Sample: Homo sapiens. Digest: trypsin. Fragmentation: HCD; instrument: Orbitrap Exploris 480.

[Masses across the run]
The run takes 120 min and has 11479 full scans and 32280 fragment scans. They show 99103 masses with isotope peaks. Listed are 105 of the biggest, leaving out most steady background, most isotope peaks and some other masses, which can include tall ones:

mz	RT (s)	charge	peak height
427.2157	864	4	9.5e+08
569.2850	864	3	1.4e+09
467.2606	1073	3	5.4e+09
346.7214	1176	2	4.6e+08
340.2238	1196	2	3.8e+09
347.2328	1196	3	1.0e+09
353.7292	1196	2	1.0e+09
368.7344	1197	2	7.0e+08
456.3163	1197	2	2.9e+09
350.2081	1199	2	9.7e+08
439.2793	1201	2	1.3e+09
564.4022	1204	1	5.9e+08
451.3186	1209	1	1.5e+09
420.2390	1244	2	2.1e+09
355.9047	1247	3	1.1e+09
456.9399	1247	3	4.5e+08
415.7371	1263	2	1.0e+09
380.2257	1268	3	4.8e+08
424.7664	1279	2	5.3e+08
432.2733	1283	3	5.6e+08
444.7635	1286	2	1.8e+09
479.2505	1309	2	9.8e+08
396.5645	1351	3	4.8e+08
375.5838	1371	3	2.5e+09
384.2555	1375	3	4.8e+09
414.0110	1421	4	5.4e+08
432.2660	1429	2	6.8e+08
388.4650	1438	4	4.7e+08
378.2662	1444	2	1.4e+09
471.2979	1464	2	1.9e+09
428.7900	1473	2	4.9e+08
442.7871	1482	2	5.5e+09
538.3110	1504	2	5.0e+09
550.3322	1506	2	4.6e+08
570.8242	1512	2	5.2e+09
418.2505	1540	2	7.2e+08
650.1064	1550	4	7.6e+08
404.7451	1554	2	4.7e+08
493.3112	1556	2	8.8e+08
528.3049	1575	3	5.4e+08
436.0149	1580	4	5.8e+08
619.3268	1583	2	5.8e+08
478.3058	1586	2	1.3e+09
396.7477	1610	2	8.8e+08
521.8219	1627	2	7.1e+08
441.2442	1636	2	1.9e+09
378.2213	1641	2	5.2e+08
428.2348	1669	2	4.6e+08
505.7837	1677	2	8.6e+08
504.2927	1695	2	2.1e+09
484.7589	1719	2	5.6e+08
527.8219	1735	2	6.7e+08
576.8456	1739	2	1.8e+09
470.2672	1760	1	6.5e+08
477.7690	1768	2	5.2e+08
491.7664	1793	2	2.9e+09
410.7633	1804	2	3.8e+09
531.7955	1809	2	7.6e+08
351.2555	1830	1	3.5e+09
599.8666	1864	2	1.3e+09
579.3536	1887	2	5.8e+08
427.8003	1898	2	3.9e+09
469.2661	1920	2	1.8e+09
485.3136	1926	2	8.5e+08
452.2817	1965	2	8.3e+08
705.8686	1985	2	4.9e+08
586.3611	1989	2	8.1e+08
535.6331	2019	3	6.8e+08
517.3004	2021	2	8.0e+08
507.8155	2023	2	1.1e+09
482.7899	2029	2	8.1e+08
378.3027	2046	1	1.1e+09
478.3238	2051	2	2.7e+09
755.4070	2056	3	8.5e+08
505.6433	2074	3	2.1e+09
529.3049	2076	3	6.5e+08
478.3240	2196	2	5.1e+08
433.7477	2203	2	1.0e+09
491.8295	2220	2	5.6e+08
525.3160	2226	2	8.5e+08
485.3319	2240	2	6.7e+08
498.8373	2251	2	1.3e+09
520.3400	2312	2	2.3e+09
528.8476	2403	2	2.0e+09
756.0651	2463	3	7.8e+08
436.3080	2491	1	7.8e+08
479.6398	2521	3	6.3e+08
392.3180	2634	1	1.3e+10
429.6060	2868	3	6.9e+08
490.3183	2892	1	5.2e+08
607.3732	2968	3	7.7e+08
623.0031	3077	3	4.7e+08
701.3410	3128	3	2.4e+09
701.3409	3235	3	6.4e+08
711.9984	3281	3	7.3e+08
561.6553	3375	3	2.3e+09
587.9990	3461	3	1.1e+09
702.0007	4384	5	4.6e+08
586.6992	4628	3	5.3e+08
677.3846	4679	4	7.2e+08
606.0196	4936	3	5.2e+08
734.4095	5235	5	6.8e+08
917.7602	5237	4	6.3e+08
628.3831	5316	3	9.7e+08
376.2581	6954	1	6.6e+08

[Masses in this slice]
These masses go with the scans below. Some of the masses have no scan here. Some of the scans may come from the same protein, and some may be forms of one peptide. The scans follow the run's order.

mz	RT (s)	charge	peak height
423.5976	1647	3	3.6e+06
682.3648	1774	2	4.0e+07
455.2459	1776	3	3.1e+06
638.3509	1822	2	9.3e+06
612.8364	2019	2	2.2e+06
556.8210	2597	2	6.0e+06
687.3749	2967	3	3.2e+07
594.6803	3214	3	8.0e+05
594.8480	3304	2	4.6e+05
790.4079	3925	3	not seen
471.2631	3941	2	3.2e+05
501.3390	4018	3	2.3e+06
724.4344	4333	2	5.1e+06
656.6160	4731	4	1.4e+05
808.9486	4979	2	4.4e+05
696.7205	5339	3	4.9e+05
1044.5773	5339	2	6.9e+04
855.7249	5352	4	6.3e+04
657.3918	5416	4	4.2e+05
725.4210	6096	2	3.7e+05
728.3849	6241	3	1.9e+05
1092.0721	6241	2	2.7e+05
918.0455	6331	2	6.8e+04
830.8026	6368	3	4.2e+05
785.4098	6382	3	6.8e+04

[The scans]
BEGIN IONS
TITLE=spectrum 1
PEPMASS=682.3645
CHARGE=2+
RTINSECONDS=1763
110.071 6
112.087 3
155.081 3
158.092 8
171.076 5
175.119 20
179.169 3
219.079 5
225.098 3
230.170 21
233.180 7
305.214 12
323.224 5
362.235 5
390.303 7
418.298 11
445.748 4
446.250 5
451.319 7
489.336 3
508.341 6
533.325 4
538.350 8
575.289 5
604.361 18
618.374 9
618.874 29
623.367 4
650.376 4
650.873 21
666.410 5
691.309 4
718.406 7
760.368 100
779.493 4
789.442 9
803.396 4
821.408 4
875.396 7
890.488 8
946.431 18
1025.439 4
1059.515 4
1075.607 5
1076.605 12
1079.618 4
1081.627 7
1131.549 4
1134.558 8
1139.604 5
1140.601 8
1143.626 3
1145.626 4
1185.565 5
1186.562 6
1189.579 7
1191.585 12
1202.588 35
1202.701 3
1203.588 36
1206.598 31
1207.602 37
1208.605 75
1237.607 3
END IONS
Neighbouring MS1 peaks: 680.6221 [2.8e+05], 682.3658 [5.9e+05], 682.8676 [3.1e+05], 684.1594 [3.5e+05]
What it could be:
1. [+304.2071]-LADGGATNQGR (near certain, 99%)
Protein: Galectin-3-binding protein (LGALS3BP, Q08380)
Explained peaks: 760.37 -> y8, 175.12 -> y1, 946.43 -> y10, 604.36 -> b3, 305.21 -> cleaved tag, 418.30 -> b1, 789.44 -> b6, 890.49 -> b7, 158.09 -> y1-NH3, 875.40 -> y9, 390.30 -> a1, 718.41 -> b5, 575.29 -> y5, 489.34 -> b2, 112.09 -> R-NH3 immonium

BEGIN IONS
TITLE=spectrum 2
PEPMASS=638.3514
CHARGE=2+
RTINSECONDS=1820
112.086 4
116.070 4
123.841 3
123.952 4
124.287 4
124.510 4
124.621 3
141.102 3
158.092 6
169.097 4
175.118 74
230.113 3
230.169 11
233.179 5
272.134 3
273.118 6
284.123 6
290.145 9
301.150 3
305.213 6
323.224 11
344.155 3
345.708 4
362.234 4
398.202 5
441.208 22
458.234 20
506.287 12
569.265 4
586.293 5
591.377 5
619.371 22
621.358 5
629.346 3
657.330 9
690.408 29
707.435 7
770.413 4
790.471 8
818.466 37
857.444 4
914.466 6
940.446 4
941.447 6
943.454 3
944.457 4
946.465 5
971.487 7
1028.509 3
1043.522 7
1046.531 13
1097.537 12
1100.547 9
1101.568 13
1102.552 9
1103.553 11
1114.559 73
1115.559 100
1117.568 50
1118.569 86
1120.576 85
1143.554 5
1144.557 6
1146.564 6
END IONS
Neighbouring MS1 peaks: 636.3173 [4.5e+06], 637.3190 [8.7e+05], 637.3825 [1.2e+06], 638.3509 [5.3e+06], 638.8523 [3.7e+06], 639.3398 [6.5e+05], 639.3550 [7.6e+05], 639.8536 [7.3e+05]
What it could be:
1. [+304.2071]-GGSLAQPADR (near certain, 99%)
Protein: C-type lectin domain family 11 member A (CLEC11A, Q9Y240)
Explained peaks: 175.12 -> y1, 818.47 -> b6, 690.41 -> b5, 441.21 -> y4-NH3, 619.37 -> b4, 458.23 -> y4, 506.29 -> b3, 657.33 -> y6, 290.15 -> y2, 790.47 -> a6, 284.12 -> internal PAD, 273.12 -> y2-NH3, 158.09 -> y1-NH3, 305.21 -> cleaved tag, 914.47 -> y9, 591.38 -> a4, 586.29 -> y5, 770.41 -> y7, 362.23 -> b1, 112.09 -> R-NH3 immonium, 857.44 -> y8, 569.27 -> y5-NH3, 272.13 -> y2-H2O, 629.35 -> parent-H2O^2, 344.16 -> y3-NH3

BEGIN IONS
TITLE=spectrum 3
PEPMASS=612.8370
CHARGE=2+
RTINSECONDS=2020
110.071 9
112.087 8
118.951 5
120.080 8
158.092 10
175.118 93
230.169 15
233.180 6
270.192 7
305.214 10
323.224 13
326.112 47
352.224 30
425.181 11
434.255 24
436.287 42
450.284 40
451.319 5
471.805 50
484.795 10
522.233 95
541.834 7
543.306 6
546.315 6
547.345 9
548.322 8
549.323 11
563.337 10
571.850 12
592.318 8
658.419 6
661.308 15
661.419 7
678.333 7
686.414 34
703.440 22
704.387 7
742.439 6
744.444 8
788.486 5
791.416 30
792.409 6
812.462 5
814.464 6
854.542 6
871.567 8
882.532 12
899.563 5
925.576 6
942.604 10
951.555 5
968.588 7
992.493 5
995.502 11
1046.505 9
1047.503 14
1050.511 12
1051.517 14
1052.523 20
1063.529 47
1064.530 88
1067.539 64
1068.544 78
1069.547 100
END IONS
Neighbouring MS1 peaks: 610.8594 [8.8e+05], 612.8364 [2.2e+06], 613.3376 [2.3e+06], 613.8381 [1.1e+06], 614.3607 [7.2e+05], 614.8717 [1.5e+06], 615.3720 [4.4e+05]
What it could be:
1. [+304.2071]-EIRPVC[+47.9847]R (very likely, 90%)
Protein: Spliceosome RNA helicase DDX39B (DDX39B, Q13838)
Explained peaks: 522.23 -> y4, 175.12 -> y1, 326.11 -> y2, 450.28 -> b5^2, 686.41 -> b3-NH3, 791.42 -> y6, 434.26 -> b1, 703.44 -> b3, 661.31 -> y5-NH3, 882.53 -> b5-NH3, 425.18 -> y3, 305.21 -> cleaved tag, 158.09 -> y1-NH3, 547.35 -> b2, 112.09 -> R-NH3 immonium, 871.57 -> a5, 678.33 -> y5, 899.56 -> b5

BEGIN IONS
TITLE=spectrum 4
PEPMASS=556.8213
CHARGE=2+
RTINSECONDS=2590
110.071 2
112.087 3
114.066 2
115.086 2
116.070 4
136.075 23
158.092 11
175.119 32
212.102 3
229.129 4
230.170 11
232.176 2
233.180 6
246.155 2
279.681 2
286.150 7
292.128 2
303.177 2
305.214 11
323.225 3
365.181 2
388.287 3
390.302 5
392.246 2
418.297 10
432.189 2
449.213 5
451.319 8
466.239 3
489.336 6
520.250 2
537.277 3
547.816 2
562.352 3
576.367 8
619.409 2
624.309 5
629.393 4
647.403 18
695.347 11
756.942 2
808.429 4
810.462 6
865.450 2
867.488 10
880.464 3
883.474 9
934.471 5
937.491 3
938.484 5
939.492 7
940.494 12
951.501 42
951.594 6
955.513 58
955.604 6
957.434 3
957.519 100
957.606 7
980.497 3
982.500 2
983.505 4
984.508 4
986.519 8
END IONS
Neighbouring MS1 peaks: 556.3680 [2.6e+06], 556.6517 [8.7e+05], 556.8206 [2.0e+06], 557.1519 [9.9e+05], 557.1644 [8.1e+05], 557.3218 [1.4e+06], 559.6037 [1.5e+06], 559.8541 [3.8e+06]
What it could be:
1. [+304.2071]-LASAYGAR (near certain, 99%)
Protein: Galectin-3-binding protein (LGALS3BP, Q08380)
Explained peaks: 175.12 -> y1, 136.08 -> Y immonium, 647.40 -> b4, 305.21 -> cleaved tag, 158.09 -> y1-NH3, 695.35 -> y7, 867.49 -> b6, 418.30 -> b1, 576.37 -> b3, 286.15 -> y3-NH3, 489.34 -> b2, 810.46 -> b5, 390.30 -> a1, 624.31 -> y6, 449.21 -> y4-NH3, 629.39 -> b4-H2O, 229.13 -> y2-NH3, 537.28 -> y5, 112.09 -> R-NH3 immonium, 466.24 -> y4, 619.41 -> a4, 303.18 -> y3, 292.13 -> internal AYG, 547.82 -> parent-H2O^2, 520.25 -> y5-NH3, 246.16 -> y2

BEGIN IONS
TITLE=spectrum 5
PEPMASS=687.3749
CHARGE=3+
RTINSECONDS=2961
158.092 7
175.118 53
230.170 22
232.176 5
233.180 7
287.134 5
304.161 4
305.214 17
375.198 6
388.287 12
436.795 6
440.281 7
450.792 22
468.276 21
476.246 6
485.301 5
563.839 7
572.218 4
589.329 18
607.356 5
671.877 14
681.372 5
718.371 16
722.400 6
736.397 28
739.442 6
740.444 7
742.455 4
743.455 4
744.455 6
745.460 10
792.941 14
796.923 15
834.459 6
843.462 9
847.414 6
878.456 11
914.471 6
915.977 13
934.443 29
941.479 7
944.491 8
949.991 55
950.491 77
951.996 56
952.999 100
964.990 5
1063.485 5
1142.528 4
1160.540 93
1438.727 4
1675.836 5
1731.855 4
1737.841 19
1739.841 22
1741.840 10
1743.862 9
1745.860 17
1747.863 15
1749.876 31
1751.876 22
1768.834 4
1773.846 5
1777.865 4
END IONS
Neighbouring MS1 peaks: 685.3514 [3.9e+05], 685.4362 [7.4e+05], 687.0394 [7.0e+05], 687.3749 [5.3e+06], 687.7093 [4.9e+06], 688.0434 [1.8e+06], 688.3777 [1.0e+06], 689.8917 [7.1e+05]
What it could be:
1. [+304.2071]-YK[+304.2071]PESEELTAER (near certain, 99%)
Protein: Protein disulfide-isomerase (P4HB, P07237)
Explained peaks: 1160.54 -> y10, 175.12 -> y1, 934.44 -> y8, 736.40 -> b7^2, 450.79 -> b2^2, 468.28 -> b1, 589.33 -> y5, 305.21 -> cleaved tag, 718.37 -> y6, 796.92 -> y11^2, 792.94 -> b8^2, 671.88 -> b6^2, 843.46 -> b9^2, 440.28 -> a1, 563.84 -> b4^2, 158.09 -> y1-NH3, 834.46 -> b9-H2O^2, 375.20 -> y3, 476.25 -> y4, 847.41 -> y7, 681.37 -> parent-H2O^3, 1063.49 -> y9, 607.36 -> b5^2, 287.13 -> y2-NH3, 304.16 -> y2, 1142.53 -> y10-H2O, 572.22 -> internal PESEE

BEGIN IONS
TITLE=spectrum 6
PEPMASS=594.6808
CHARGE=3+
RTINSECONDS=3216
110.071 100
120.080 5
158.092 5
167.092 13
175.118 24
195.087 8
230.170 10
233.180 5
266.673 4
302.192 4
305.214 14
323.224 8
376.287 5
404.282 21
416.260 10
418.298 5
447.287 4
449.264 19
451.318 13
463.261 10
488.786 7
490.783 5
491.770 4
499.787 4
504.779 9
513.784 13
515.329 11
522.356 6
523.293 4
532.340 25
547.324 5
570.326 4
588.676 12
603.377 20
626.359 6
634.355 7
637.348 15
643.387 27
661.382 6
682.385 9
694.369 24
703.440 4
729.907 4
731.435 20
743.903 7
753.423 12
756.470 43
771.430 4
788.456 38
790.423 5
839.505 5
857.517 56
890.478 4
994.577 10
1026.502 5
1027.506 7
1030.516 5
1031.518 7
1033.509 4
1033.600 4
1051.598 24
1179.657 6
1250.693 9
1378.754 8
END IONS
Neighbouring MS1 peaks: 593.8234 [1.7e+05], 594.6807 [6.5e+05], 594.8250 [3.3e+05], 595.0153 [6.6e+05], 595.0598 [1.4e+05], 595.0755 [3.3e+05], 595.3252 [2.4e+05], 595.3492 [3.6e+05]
What it could be:
1. [+304.2071]-VQAQGHTLQVAGLR (near certain, 99%)
Protein: Aldehyde dehydrogenase family 16 member A1 (ALDH16A1, Q8IZ83)
Explained peaks: 110.07 -> H immonium, 857.52 -> y8, 756.47 -> y7, 788.46 -> b5, 643.39 -> y6, 532.34 -> b2, 175.12 -> y1, 1051.60 -> y10, 404.28 -> b1, 731.44 -> b4, 603.38 -> b3, 305.21 -> cleaved tag, 167.09 -> internal GH-CO, 513.78 -> b7^2, 588.68 -> parent-H2O^3, 515.33 -> y5, 463.26 -> b6^2, 416.26 -> y4, 994.58 -> y9, 1250.69 -> y12, 504.78 -> b7-H2O^2, 195.09 -> internal GH, 1378.75 -> y13, 488.79 -> y9-H2O^2, 634.36 -> b9^2, 1179.66 -> y11, 626.36 -> y6-NH3, 158.09 -> y1-NH3, 376.29 -> a1, 839.51 -> y8-H2O, 570.33 -> b8^2, 703.44 -> a4, 771.43 -> b5-NH3

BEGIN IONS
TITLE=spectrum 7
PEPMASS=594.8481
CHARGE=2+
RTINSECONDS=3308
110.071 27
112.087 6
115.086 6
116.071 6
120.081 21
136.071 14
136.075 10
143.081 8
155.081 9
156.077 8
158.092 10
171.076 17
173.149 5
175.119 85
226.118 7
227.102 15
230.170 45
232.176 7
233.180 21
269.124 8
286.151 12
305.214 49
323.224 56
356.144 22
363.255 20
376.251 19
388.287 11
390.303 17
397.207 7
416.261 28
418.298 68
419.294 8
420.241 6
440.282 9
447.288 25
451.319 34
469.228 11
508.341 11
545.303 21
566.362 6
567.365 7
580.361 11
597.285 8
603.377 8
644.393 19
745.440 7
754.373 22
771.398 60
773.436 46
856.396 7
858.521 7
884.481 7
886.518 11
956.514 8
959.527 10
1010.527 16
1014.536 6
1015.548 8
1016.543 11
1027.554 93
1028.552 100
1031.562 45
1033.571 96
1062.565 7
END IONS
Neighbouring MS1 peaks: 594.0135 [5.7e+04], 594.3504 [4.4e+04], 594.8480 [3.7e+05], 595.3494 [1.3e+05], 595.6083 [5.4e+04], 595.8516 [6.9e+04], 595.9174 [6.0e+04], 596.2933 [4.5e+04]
What it could be:
1. [+304.2071]-LPEEIQR (very likely, 95%)
Protein: Mannosyl-oligosaccharide 1,2-alpha-mannosidase IA (MAN1A1, P33908)
Explained peaks: 175.12 -> y1, 418.30 -> b1, 771.40 -> y6, 305.21 -> cleaved tag, 773.44 -> b4, 416.26 -> y3, 356.14 -> internal PEE, 754.37 -> y6-NH3, 545.30 -> y4, 644.39 -> b3, 390.30 -> a1, 286.15 -> y2-NH3, 886.52 -> b5, 469.23 -> internal PEEI, 158.09 -> y1-NH3, 597.29 -> internal PEEIQ, 745.44 -> a4, 858.52 -> a5, 112.09 -> R-NH3 immonium

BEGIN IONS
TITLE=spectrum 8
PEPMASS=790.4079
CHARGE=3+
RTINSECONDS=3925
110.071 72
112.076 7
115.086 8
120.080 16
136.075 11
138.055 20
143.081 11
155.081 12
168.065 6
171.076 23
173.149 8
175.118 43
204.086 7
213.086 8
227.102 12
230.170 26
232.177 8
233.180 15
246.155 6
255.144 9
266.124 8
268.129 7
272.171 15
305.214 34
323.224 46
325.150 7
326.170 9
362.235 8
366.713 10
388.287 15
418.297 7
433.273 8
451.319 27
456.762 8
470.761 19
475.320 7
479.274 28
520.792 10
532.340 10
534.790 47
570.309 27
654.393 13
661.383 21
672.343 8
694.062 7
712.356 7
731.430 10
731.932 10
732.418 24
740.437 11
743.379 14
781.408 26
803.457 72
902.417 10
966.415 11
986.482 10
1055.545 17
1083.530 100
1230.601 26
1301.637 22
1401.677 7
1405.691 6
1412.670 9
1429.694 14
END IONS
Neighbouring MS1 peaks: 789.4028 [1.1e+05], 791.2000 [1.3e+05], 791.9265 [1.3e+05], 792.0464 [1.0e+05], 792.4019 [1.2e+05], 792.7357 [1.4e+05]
What it could be:
1. [+304.2071]-GAVEAAHQAFPGWAGQSPGAR (near certain, 99%)
Protein: Aldehyde dehydrogenase family 16 member A1 (ALDH16A1, Q8IZ83)
Explained peaks: 1083.53 -> y11, 110.07 -> H immonium, 803.46 -> b6, 534.79 -> b8^2, 175.12 -> y1, 305.21 -> cleaved tag, 570.31 -> b9^2, 1230.60 -> y12, 732.42 -> b5, 1301.64 -> y13, 661.38 -> b4, 470.76 -> b7^2, 120.08 -> F immonium, 743.38 -> y8, 1429.69 -> y14, 155.08 -> internal PG, 143.08 -> internal AA, 986.48 -> y10, 532.34 -> b3, 1412.67 -> y14-NH3, 362.24 -> b1, 433.27 -> b2, 115.09 -> internal AA-CO, 672.34 -> y7, 266.12 -> internal HQ, 246.16 -> y2

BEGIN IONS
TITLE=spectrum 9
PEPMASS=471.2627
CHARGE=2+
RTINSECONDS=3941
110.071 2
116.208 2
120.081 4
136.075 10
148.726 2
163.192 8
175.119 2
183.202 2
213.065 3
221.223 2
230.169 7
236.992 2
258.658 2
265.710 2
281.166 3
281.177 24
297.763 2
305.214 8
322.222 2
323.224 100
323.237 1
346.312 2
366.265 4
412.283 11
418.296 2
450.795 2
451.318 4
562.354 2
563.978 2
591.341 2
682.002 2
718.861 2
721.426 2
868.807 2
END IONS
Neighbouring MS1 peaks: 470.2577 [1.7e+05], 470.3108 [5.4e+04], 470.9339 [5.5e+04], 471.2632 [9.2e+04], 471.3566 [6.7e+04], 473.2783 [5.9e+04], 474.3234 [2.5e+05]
What it could be: unknown

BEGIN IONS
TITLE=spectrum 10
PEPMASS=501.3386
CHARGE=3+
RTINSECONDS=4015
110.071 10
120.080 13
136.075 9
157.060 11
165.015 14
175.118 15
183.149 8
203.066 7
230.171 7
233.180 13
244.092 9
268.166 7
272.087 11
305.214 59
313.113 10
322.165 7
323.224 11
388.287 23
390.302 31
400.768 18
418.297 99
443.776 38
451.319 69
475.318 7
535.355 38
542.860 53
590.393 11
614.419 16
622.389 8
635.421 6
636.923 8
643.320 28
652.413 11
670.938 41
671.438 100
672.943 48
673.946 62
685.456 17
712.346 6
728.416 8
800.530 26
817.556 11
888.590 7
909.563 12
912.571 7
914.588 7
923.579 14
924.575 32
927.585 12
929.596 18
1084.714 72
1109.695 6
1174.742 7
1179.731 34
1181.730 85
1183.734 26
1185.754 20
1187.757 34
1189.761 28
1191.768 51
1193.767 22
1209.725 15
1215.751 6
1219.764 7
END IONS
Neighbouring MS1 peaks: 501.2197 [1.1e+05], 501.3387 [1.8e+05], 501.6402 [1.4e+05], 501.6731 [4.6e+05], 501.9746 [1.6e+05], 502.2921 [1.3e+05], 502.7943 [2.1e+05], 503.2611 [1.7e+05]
What it could be:
1. [+304.2071]-LPVAPLRK[+304.2071] (very likely, 90%)
Protein: Complement C1s subcomponent (C1S, P09871)
Explained peaks: 418.30 -> b1, 1084.71 -> y7, 451.32 -> y1, 305.21 -> cleaved tag, 542.86 -> y7^2, 390.30 -> a1, 800.53 -> y4-NH3, 400.77 -> y4-NH3^2, 685.46 -> b4, 614.42 -> b3, 817.56 -> y4, 590.39 -> y2-NH3, 268.17 -> internal PVA, 888.59 -> y5

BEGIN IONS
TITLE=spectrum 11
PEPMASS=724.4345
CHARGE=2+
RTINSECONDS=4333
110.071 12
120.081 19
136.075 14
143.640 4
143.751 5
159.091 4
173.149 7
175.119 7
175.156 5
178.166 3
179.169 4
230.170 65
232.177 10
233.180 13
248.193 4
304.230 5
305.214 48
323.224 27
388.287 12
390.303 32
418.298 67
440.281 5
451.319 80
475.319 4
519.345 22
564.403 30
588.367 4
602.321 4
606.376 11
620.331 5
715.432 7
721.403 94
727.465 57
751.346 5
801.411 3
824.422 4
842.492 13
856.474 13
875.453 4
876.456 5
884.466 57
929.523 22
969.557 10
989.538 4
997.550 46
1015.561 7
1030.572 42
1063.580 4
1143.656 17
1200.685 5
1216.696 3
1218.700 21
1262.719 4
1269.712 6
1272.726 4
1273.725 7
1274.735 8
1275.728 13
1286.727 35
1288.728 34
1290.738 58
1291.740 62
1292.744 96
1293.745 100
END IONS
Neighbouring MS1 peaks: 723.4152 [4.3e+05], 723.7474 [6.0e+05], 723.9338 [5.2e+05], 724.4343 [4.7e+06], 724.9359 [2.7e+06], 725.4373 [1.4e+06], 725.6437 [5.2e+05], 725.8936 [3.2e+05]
What it could be:
1. [+304.2071]-LTSDYLK[+304.2071] (near certain, 99%)
Protein: Hyaluronan and proteoglycan link protein 1 (HAPLN1, P10915)
Explained peaks: 721.40 -> b4, 451.32 -> y1, 418.30 -> b1, 727.47 -> y3, 884.47 -> b5, 305.21 -> cleaved tag, 997.55 -> b6, 1030.57 -> y6, 390.30 -> a1, 564.40 -> y2, 519.35 -> b2, 929.52 -> y5, 136.08 -> Y immonium, 842.49 -> y4, 856.47 -> a5, 606.38 -> b3, 969.56 -> a6, 715.43 -> parent-H2O^2, 588.37 -> b3-H2O

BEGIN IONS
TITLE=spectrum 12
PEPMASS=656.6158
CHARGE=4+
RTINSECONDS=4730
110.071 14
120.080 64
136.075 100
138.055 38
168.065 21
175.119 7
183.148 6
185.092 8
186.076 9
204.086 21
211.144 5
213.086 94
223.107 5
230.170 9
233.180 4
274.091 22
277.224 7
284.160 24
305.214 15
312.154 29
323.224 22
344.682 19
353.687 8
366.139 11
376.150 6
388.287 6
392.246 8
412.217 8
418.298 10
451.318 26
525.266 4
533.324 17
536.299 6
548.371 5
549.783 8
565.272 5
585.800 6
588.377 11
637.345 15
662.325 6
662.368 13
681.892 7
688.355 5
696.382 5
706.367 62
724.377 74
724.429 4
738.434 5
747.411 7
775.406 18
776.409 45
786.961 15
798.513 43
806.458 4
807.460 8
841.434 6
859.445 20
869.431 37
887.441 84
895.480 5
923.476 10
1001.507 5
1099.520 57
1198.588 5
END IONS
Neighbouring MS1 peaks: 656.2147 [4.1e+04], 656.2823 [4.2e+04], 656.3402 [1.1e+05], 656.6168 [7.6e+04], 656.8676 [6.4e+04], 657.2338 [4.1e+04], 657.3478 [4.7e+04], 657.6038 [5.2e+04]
What it could be:
1. [+304.2071]-LDENFQPIAQDHLPLHK[+304.2071] (near certain, 99%)
Protein: Peroxidasin homolog (PXDN, Q92626)
Explained peaks: 120.08 -> F immonium, 776.41 -> b4, 798.51 -> y4, 451.32 -> y1, 533.32 -> b2, 305.21 -> cleaved tag, 786.96 -> y11^2, 110.07 -> H immonium, 662.37 -> b3, 588.38 -> y2, 418.30 -> b1, 923.48 -> b5, 681.89 -> y9^2, 662.33 -> internal PIAQDH, 738.43 -> y10^2, 895.48 -> a5, 525.27 -> internal PIAQD

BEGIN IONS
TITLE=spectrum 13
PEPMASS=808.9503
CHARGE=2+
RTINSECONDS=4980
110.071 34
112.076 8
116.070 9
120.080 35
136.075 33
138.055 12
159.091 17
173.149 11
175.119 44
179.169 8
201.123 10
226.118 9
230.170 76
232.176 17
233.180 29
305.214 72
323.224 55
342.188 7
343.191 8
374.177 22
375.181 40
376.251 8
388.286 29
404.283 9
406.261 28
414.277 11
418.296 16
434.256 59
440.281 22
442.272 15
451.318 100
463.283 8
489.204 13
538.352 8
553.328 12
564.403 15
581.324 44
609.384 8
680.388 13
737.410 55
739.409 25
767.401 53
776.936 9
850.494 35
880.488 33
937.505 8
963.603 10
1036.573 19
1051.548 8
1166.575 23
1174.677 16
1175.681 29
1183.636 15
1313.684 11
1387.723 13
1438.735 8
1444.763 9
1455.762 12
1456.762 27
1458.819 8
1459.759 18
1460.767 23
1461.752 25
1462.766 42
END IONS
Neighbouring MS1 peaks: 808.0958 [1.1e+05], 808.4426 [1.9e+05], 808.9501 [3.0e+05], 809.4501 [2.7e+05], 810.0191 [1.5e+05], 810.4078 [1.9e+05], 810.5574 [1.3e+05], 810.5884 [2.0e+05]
What it could be:
1. [+304.2071]-EFWLGNDK[+304.2071] (near certain, 99%)
Protein: Fibroleukin (FGL2, Q14314)
Explained peaks: 451.32 -> y1, 305.21 -> cleaved tag, 434.26 -> b1, 737.41 -> y4, 767.40 -> b3, 581.32 -> b2, 850.49 -> y5, 120.08 -> F immonium, 880.49 -> b4, 406.26 -> a1, 739.41 -> a3, 1166.58 -> b7, 1036.57 -> y6, 159.09 -> W immonium, 1183.64 -> y7, 680.39 -> y3, 553.33 -> a2, 1051.55 -> b6, 937.51 -> b5

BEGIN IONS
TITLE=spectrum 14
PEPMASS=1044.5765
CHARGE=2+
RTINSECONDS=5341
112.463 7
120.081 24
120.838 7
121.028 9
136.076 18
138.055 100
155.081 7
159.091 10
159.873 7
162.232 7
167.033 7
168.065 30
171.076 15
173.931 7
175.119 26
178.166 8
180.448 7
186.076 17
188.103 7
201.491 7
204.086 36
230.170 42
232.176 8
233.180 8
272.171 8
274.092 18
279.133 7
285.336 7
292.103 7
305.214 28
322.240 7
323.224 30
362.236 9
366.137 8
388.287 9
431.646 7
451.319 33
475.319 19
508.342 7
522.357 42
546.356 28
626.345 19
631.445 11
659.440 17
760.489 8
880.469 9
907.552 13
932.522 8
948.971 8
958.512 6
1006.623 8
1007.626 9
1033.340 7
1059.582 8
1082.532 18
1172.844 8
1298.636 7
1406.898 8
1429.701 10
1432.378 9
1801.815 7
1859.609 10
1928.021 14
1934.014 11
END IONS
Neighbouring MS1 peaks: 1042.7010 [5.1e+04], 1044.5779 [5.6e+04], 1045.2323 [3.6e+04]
What it could be:
1. [+304.2071]-GLAITFVSDENDAK[+304.2071] (near certain, 99%)
Protein: Spliceosome RNA helicase DDX39B (DDX39B, Q13838) (or a close relative)
Explained peaks: 522.36 -> y2, 451.32 -> y1, 546.36 -> b3, 305.21 -> cleaved tag, 120.08 -> F immonium, 475.32 -> b2, 1082.53 -> y7, 659.44 -> b4, 907.55 -> b6, 631.45 -> a4, 1429.70 -> y10, 362.24 -> b1, 1007.63 -> b7+i, 880.47 -> y5, 1006.62 -> b7, 760.49 -> b5

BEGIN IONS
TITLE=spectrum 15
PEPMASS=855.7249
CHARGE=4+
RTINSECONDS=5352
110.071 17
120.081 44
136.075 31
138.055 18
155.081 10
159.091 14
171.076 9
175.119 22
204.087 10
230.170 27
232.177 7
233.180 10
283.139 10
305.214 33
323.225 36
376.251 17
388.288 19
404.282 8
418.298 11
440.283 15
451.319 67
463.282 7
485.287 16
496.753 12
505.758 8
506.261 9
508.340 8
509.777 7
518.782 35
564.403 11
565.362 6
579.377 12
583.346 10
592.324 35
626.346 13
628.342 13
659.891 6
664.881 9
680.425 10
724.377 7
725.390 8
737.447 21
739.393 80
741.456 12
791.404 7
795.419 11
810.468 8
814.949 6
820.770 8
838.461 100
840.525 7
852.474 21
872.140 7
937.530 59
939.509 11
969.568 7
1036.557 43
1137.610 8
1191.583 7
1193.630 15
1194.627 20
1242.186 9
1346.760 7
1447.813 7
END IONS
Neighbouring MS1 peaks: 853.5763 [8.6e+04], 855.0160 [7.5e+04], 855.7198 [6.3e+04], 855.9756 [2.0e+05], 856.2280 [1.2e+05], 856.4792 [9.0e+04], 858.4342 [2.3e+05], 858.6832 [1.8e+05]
What it could be:
1. [+304.2071]-ATDFVVPGPGK[+304.2071]VEITYTPSDGTQK[+304.2071] (near certain, 99%)
Protein: Isocitrate dehydrogenase [NADP] cytoplasmic (IDH1, O75874)
Explained peaks: 838.46 -> b5, 739.39 -> b4, 451.32 -> y1, 937.53 -> b6, 120.08 -> F immonium, 1036.56 -> y7, 592.32 -> b3, 518.78 -> y7^2, 305.21 -> cleaved tag, 136.08 -> Y immonium, 737.45 -> y4, 852.47 -> y5, 376.25 -> b1, 579.38 -> y2, 741.46 -> internal PGPGK[+304.2071], 939.51 -> y6, 680.43 -> y3, 155.08 -> internal PG, 1242.19 -> y18^2, 810.47 -> a5, 1137.61 -> y8, 509.78 -> y7-H2O^2, 840.53 -> internal PGPGK[+304.2071]V

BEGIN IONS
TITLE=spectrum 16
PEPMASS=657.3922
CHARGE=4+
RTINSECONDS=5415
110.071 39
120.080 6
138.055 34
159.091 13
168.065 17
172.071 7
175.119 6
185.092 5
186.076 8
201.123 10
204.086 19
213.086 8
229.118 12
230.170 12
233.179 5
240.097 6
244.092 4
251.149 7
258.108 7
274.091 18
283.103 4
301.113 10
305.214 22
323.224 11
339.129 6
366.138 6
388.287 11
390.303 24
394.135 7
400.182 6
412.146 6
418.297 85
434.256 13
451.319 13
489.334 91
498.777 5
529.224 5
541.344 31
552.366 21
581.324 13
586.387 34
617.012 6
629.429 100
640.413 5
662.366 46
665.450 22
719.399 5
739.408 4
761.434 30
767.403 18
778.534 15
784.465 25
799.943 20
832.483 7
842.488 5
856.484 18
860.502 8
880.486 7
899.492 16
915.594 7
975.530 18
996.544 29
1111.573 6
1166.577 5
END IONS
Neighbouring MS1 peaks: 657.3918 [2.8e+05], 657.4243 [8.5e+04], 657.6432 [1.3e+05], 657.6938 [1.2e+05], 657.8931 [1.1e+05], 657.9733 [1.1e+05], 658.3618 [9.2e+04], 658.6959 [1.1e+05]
Against scan 13, the neutral mass is about 1009.65 Da heavier. Recurring here: scan 13's b1, b2, b3, b4, b7 and y1.
What it could be:
1. [+304.2071]-EFWLGNDK[+304.2071]IHLLTK[+304.2071] (near certain, 99%)
Protein: Fibroleukin (FGL2, Q14314)
Explained peaks: 110.07 -> H immonium, 305.21 -> cleaved tag, 665.45 -> y3, 552.37 -> y2, 799.94 -> b8^2, 856.48 -> b9^2, 767.40 -> b3, 778.53 -> y4, 581.32 -> b2, 451.32 -> y1, 434.26 -> b1, 159.09 -> W immonium, 915.59 -> y5, 880.49 -> b4, 400.18 -> internal LGND, 617.01 -> b10^3, 120.08 -> F immonium, 1166.58 -> b7, 719.40 -> internal GNDK[+304.2071], 739.41 -> a3

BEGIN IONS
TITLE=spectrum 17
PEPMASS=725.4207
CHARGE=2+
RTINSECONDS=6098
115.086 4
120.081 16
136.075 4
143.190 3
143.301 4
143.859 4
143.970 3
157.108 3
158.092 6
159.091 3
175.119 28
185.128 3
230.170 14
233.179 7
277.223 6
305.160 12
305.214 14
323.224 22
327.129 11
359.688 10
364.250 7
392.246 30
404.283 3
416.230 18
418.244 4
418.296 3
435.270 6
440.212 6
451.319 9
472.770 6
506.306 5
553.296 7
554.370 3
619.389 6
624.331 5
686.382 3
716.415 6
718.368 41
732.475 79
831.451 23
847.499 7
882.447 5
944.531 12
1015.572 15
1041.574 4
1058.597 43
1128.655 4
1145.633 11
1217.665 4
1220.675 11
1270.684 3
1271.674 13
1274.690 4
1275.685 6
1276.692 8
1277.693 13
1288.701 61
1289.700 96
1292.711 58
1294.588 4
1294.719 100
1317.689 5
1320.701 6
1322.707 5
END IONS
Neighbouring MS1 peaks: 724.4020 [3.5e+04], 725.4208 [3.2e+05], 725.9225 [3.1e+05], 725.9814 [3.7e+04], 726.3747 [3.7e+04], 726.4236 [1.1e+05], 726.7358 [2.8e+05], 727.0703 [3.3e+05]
What it could be:
1. [+304.2071]-SPNDLLALFR (near certain, 99%)
Protein: Peroxidasin homolog (PXDN, Q92626)
Explained peaks: 732.48 -> y6, 1058.60 -> y9, 718.37 -> b4, 392.25 -> b1, 175.12 -> y1, 831.45 -> b5, 120.08 -> F immonium, 1015.57 -> b7, 305.21 -> cleaved tag, 944.53 -> b6, 305.16 -> y2-NH3, 327.13 -> internal PND, 364.25 -> a1, 553.30 -> internal PNDLL, 847.50 -> y7, 435.27 -> y3, 716.42 -> parent-H2O^2, 440.21 -> internal PNDL, 619.39 -> y5, 158.09 -> y1-NH3, 506.31 -> y4, 624.33 -> internal PNDLLA, 1128.66 -> b8, 418.24 -> y3-NH3, 1041.57 -> y9-NH3, 157.11 -> y1-H2O

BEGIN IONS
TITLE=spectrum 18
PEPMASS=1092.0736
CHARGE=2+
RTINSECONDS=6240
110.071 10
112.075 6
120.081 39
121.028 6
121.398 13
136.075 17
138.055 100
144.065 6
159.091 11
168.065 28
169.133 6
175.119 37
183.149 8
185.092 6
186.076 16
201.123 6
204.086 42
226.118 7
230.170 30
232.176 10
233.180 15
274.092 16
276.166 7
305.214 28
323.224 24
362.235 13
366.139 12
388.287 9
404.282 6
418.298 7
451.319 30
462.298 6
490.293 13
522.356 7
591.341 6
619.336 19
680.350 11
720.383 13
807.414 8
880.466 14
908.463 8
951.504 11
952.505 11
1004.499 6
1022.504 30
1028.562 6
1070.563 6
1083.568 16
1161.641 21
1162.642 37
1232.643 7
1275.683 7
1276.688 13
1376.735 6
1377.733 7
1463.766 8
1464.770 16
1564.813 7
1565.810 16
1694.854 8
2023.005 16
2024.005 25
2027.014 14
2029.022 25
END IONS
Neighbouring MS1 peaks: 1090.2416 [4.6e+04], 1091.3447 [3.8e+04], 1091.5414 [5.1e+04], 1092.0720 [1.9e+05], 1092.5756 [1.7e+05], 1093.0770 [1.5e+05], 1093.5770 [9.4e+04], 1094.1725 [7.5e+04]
What it could be:
1. [+304.2071]-GQETSTNPIASIFAWTR (near certain, 99%)
Protein: Isocitrate dehydrogenase [NADP] cytoplasmic (IDH1, O75874)
Explained peaks: 120.08 -> F immonium, 175.12 -> y1, 1022.50 -> b7, 305.21 -> cleaved tag, 1161.64 -> y10, 619.34 -> b3, 1083.57 -> parent-NH3^2, 880.47 -> y7, 720.38 -> b4, 362.24 -> b1, 490.29 -> b2, 159.09 -> W immonium, 952.51 -> y8+i, 951.50 -> y8, 680.35 -> y5, 807.41 -> b5, 1463.77 -> y13, 908.46 -> b6, 1377.73 -> y12+i, 1275.68 -> y11, 1232.64 -> b9, 1564.81 -> y14, 276.17 -> y2, 1376.74 -> y12, 591.34 -> a3, 462.30 -> a2, 1004.50 -> b7-H2O

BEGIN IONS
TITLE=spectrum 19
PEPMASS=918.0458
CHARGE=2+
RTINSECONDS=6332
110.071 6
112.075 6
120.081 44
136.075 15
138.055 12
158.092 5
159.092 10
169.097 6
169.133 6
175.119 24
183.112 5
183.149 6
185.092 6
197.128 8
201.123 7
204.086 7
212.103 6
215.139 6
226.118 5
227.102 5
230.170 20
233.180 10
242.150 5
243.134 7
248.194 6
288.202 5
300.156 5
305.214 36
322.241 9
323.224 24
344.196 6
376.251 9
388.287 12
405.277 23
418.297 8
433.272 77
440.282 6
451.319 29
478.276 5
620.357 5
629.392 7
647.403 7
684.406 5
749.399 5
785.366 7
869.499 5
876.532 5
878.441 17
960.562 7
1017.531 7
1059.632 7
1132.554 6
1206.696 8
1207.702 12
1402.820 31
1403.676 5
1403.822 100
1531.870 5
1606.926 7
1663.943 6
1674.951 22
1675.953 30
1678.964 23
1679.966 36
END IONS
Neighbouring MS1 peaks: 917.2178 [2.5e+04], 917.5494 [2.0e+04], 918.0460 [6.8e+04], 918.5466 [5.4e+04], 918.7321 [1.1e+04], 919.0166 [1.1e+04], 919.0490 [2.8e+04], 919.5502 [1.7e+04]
What it could be:
1. [+304.2071]-QPVFVQLLQGVFR (near certain, 99%)
Protein: Inositol 1,4,5-trisphosphate-gated calcium channel ITPR1 (ITPR1, Q14643)
Explained peaks: 433.27 -> b1, 120.08 -> F immonium, 305.21 -> cleaved tag, 1402.82 -> y12, 175.12 -> y1, 405.28 -> a1, 1207.70 -> y10+i, 1206.70 -> y10, 1059.63 -> y9, 629.39 -> b3, 960.56 -> y8, 344.20 -> internal PVF, 684.41 -> internal PVFVQL, 158.09 -> y1-NH3, 478.28 -> y4

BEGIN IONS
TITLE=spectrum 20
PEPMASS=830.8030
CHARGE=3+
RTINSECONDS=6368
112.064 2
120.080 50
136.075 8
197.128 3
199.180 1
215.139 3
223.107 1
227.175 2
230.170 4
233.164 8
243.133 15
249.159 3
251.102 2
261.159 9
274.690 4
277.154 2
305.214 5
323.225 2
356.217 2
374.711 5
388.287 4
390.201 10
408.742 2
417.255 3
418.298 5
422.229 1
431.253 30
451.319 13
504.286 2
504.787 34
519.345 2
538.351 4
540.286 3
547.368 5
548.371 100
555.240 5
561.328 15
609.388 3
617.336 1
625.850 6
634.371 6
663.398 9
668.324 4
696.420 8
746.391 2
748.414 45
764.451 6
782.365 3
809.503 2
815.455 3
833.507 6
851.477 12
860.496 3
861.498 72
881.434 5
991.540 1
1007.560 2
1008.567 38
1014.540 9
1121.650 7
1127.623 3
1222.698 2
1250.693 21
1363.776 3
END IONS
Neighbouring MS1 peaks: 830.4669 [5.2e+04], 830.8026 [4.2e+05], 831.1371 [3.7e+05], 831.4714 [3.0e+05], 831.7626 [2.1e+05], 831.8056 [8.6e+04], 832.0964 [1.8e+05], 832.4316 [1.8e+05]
What it could be:
1. [+304.2071]-LTDNIFLEILYSTDPK[+304.2071] (near certain, 99%)
Protein: Deoxynucleoside triphosphate triphosphohydrolase SAMHD1 (SAMHD1, Q9Y3Z3)
Explained peaks: 548.37 -> y2, 861.50 -> b5, 120.08 -> F immonium, 748.41 -> b4, 1008.57 -> b6, 1250.69 -> b8, 243.13 -> internal LE, 451.32 -> y1, 851.48 -> y5, 390.20 -> internal FLE, 261.16 -> internal IF, 663.40 -> y3, 1014.54 -> y6, 136.08 -> Y immonium, 233.16 -> internal IF-CO, 1121.65 -> b7, 634.37 -> b3, 764.45 -> y4, 833.51 -> a5, 418.30 -> b1, 305.21 -> cleaved tag, 274.69 -> y2^2, 215.14 -> internal LE-CO, 1127.62 -> y7, 815.46 -> y11^2, 249.16 -> internal LY-CO, 1363.78 -> b9, 356.22 -> internal LEI, 251.10 -> internal YS, 1222.70 -> y8-H2O, 519.35 -> b2, 227.18 -> internal IL, 277.15 -> internal LY, 991.54 -> b6-NH3, 199.18 -> internal IL-CO, 223.11 -> internal YS-CO

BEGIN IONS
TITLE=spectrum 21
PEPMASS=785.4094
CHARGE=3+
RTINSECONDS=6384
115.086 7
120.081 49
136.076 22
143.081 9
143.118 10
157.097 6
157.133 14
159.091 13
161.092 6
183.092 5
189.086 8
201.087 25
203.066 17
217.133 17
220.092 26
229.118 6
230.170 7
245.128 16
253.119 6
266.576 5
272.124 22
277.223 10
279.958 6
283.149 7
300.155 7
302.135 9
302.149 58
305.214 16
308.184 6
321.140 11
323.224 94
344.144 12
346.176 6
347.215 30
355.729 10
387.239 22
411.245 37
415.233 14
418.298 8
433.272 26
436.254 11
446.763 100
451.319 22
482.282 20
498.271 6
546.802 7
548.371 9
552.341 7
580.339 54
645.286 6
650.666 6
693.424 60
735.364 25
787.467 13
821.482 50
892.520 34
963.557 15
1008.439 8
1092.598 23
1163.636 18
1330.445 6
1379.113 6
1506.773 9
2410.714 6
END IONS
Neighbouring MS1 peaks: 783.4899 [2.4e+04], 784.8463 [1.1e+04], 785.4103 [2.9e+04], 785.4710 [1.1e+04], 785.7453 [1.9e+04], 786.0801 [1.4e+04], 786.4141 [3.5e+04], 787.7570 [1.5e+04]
What it could be:
1. [+304.2071]-QFLQAAEAIDDIPFGITSN (near certain, 99%)
Protein: Protein disulfide-isomerase (P4HB, P07237)
Explained peaks: 693.42 -> b3, 302.15 -> internal PFG, 580.34 -> b2, 821.48 -> b4, 120.08 -> F immonium, 892.52 -> b5, 220.09 -> y2, 433.27 -> b1, 735.36 -> y7, 1092.60 -> b7, 272.12 -> internal AAE, 1163.64 -> b8, 203.07 -> y2-NH3, 305.21 -> cleaved tag, 963.56 -> b6, 415.23 -> internal IPFG, 344.14 -> internal IDD, 321.14 -> y3, 1506.77 -> b11, 300.16 -> internal AID, 552.34 -> a2

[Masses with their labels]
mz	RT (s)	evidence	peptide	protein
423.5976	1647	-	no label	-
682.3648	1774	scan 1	[+304.2071]-LADGGATNQGR	LGALS3BP
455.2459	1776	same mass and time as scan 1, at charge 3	[+304.2071]-LADGGATNQGR	LGALS3BP
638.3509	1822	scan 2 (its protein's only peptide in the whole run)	[+304.2071]-GGSLAQPADR	CLEC11A (rests on one peptide)
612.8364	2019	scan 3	[+304.2071]-EIRPVC[+47.9847]R	DDX39B
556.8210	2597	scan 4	[+304.2071]-LASAYGAR	LGALS3BP
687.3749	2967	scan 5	[+304.2071]-YK[+304.2071]PESEELTAER	P4HB
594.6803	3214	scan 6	[+304.2071]-VQAQGHTLQVAGLR	ALDH16A1
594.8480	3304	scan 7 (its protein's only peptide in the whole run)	[+304.2071]-LPEEIQR	MAN1A1 (rests on one peptide)
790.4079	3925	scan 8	[+304.2071]-GAVEAAHQAFPGWAGQSPGAR	ALDH16A1
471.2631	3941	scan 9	no label	-
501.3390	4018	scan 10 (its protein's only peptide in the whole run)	[+304.2071]-LPVAPLRK[+304.2071]	C1S (rests on one peptide)
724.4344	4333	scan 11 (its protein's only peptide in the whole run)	[+304.2071]-LTSDYLK[+304.2071]	HAPLN1 (rests on one peptide)
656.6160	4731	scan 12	[+304.2071]-LDENFQPIAQDHLPLHK[+304.2071]	PXDN
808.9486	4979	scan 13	[+304.2071]-EFWLGNDK[+304.2071]	FGL2
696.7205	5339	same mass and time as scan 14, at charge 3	[+304.2071]-GLAITFVSDENDAK[+304.2071]	DDX39B (or a close relative)
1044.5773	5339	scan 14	[+304.2071]-GLAITFVSDENDAK[+304.2071]	DDX39B (or a close relative)
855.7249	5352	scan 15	[+304.2071]-ATDFVVPGPGK[+304.2071]VEITYTPSDGTQK[+304.2071]	IDH1
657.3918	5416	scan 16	[+304.2071]-EFWLGNDK[+304.2071]IHLLTK[+304.2071]	FGL2
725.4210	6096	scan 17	[+304.2071]-SPNDLLALFR	PXDN
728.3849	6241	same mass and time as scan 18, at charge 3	[+304.2071]-GQETSTNPIASIFAWTR	IDH1
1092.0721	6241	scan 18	[+304.2071]-GQETSTNPIASIFAWTR	IDH1
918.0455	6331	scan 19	[+304.2071]-QPVFVQLLQGVFR	ITPR1
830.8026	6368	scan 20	[+304.2071]-LTDNIFLEILYSTDPK[+304.2071]	SAMHD1
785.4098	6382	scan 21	[+304.2071]-QFLQAAEAIDDIPFGITSN	P4HB

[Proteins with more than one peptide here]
- Scans 1 and 4: 2 peptides of Galectin-3-binding protein (LGALS3BP, Q08380). These scans cover residues 26-36 and 230-237 of its 585 residues.
- Scans 3 and 14: 2 peptides of Spliceosome RNA helicase DDX39B (DDX39B, Q13838). These scans cover residues 234-240 and 385-398 of its 428 residues. 1 of the peptides could also come from a close relative.
- Scans 5 and 21: 2 peptides of Protein disulfide-isomerase (P4HB, P07237). These scans cover residues 171-189 and 327-338 of its 508 residues.
- Scans 6 and 8: 2 peptides of Aldehyde dehydrogenase family 16 member A1 (ALDH16A1, Q8IZ83). These scans cover residues 568-588 and 638-651 of its 802 residues.
- Scans 12 and 17: 2 peptides of Peroxidasin homolog (PXDN, Q92626). These scans cover residues 653-662 and 1084-1100 of its 1479 residues.
- Scans 13 and 16: 2 peptides of Fibroleukin (FGL2, Q14314). These scans cover residues 281-294 of its 439 residues.
- Scans 15 and 18: 2 peptides of Isocitrate dehydrogenase [NADP] cytoplasmic (IDH1, O75874). These scans cover residues 141-164 and 322-338 of its 414 residues.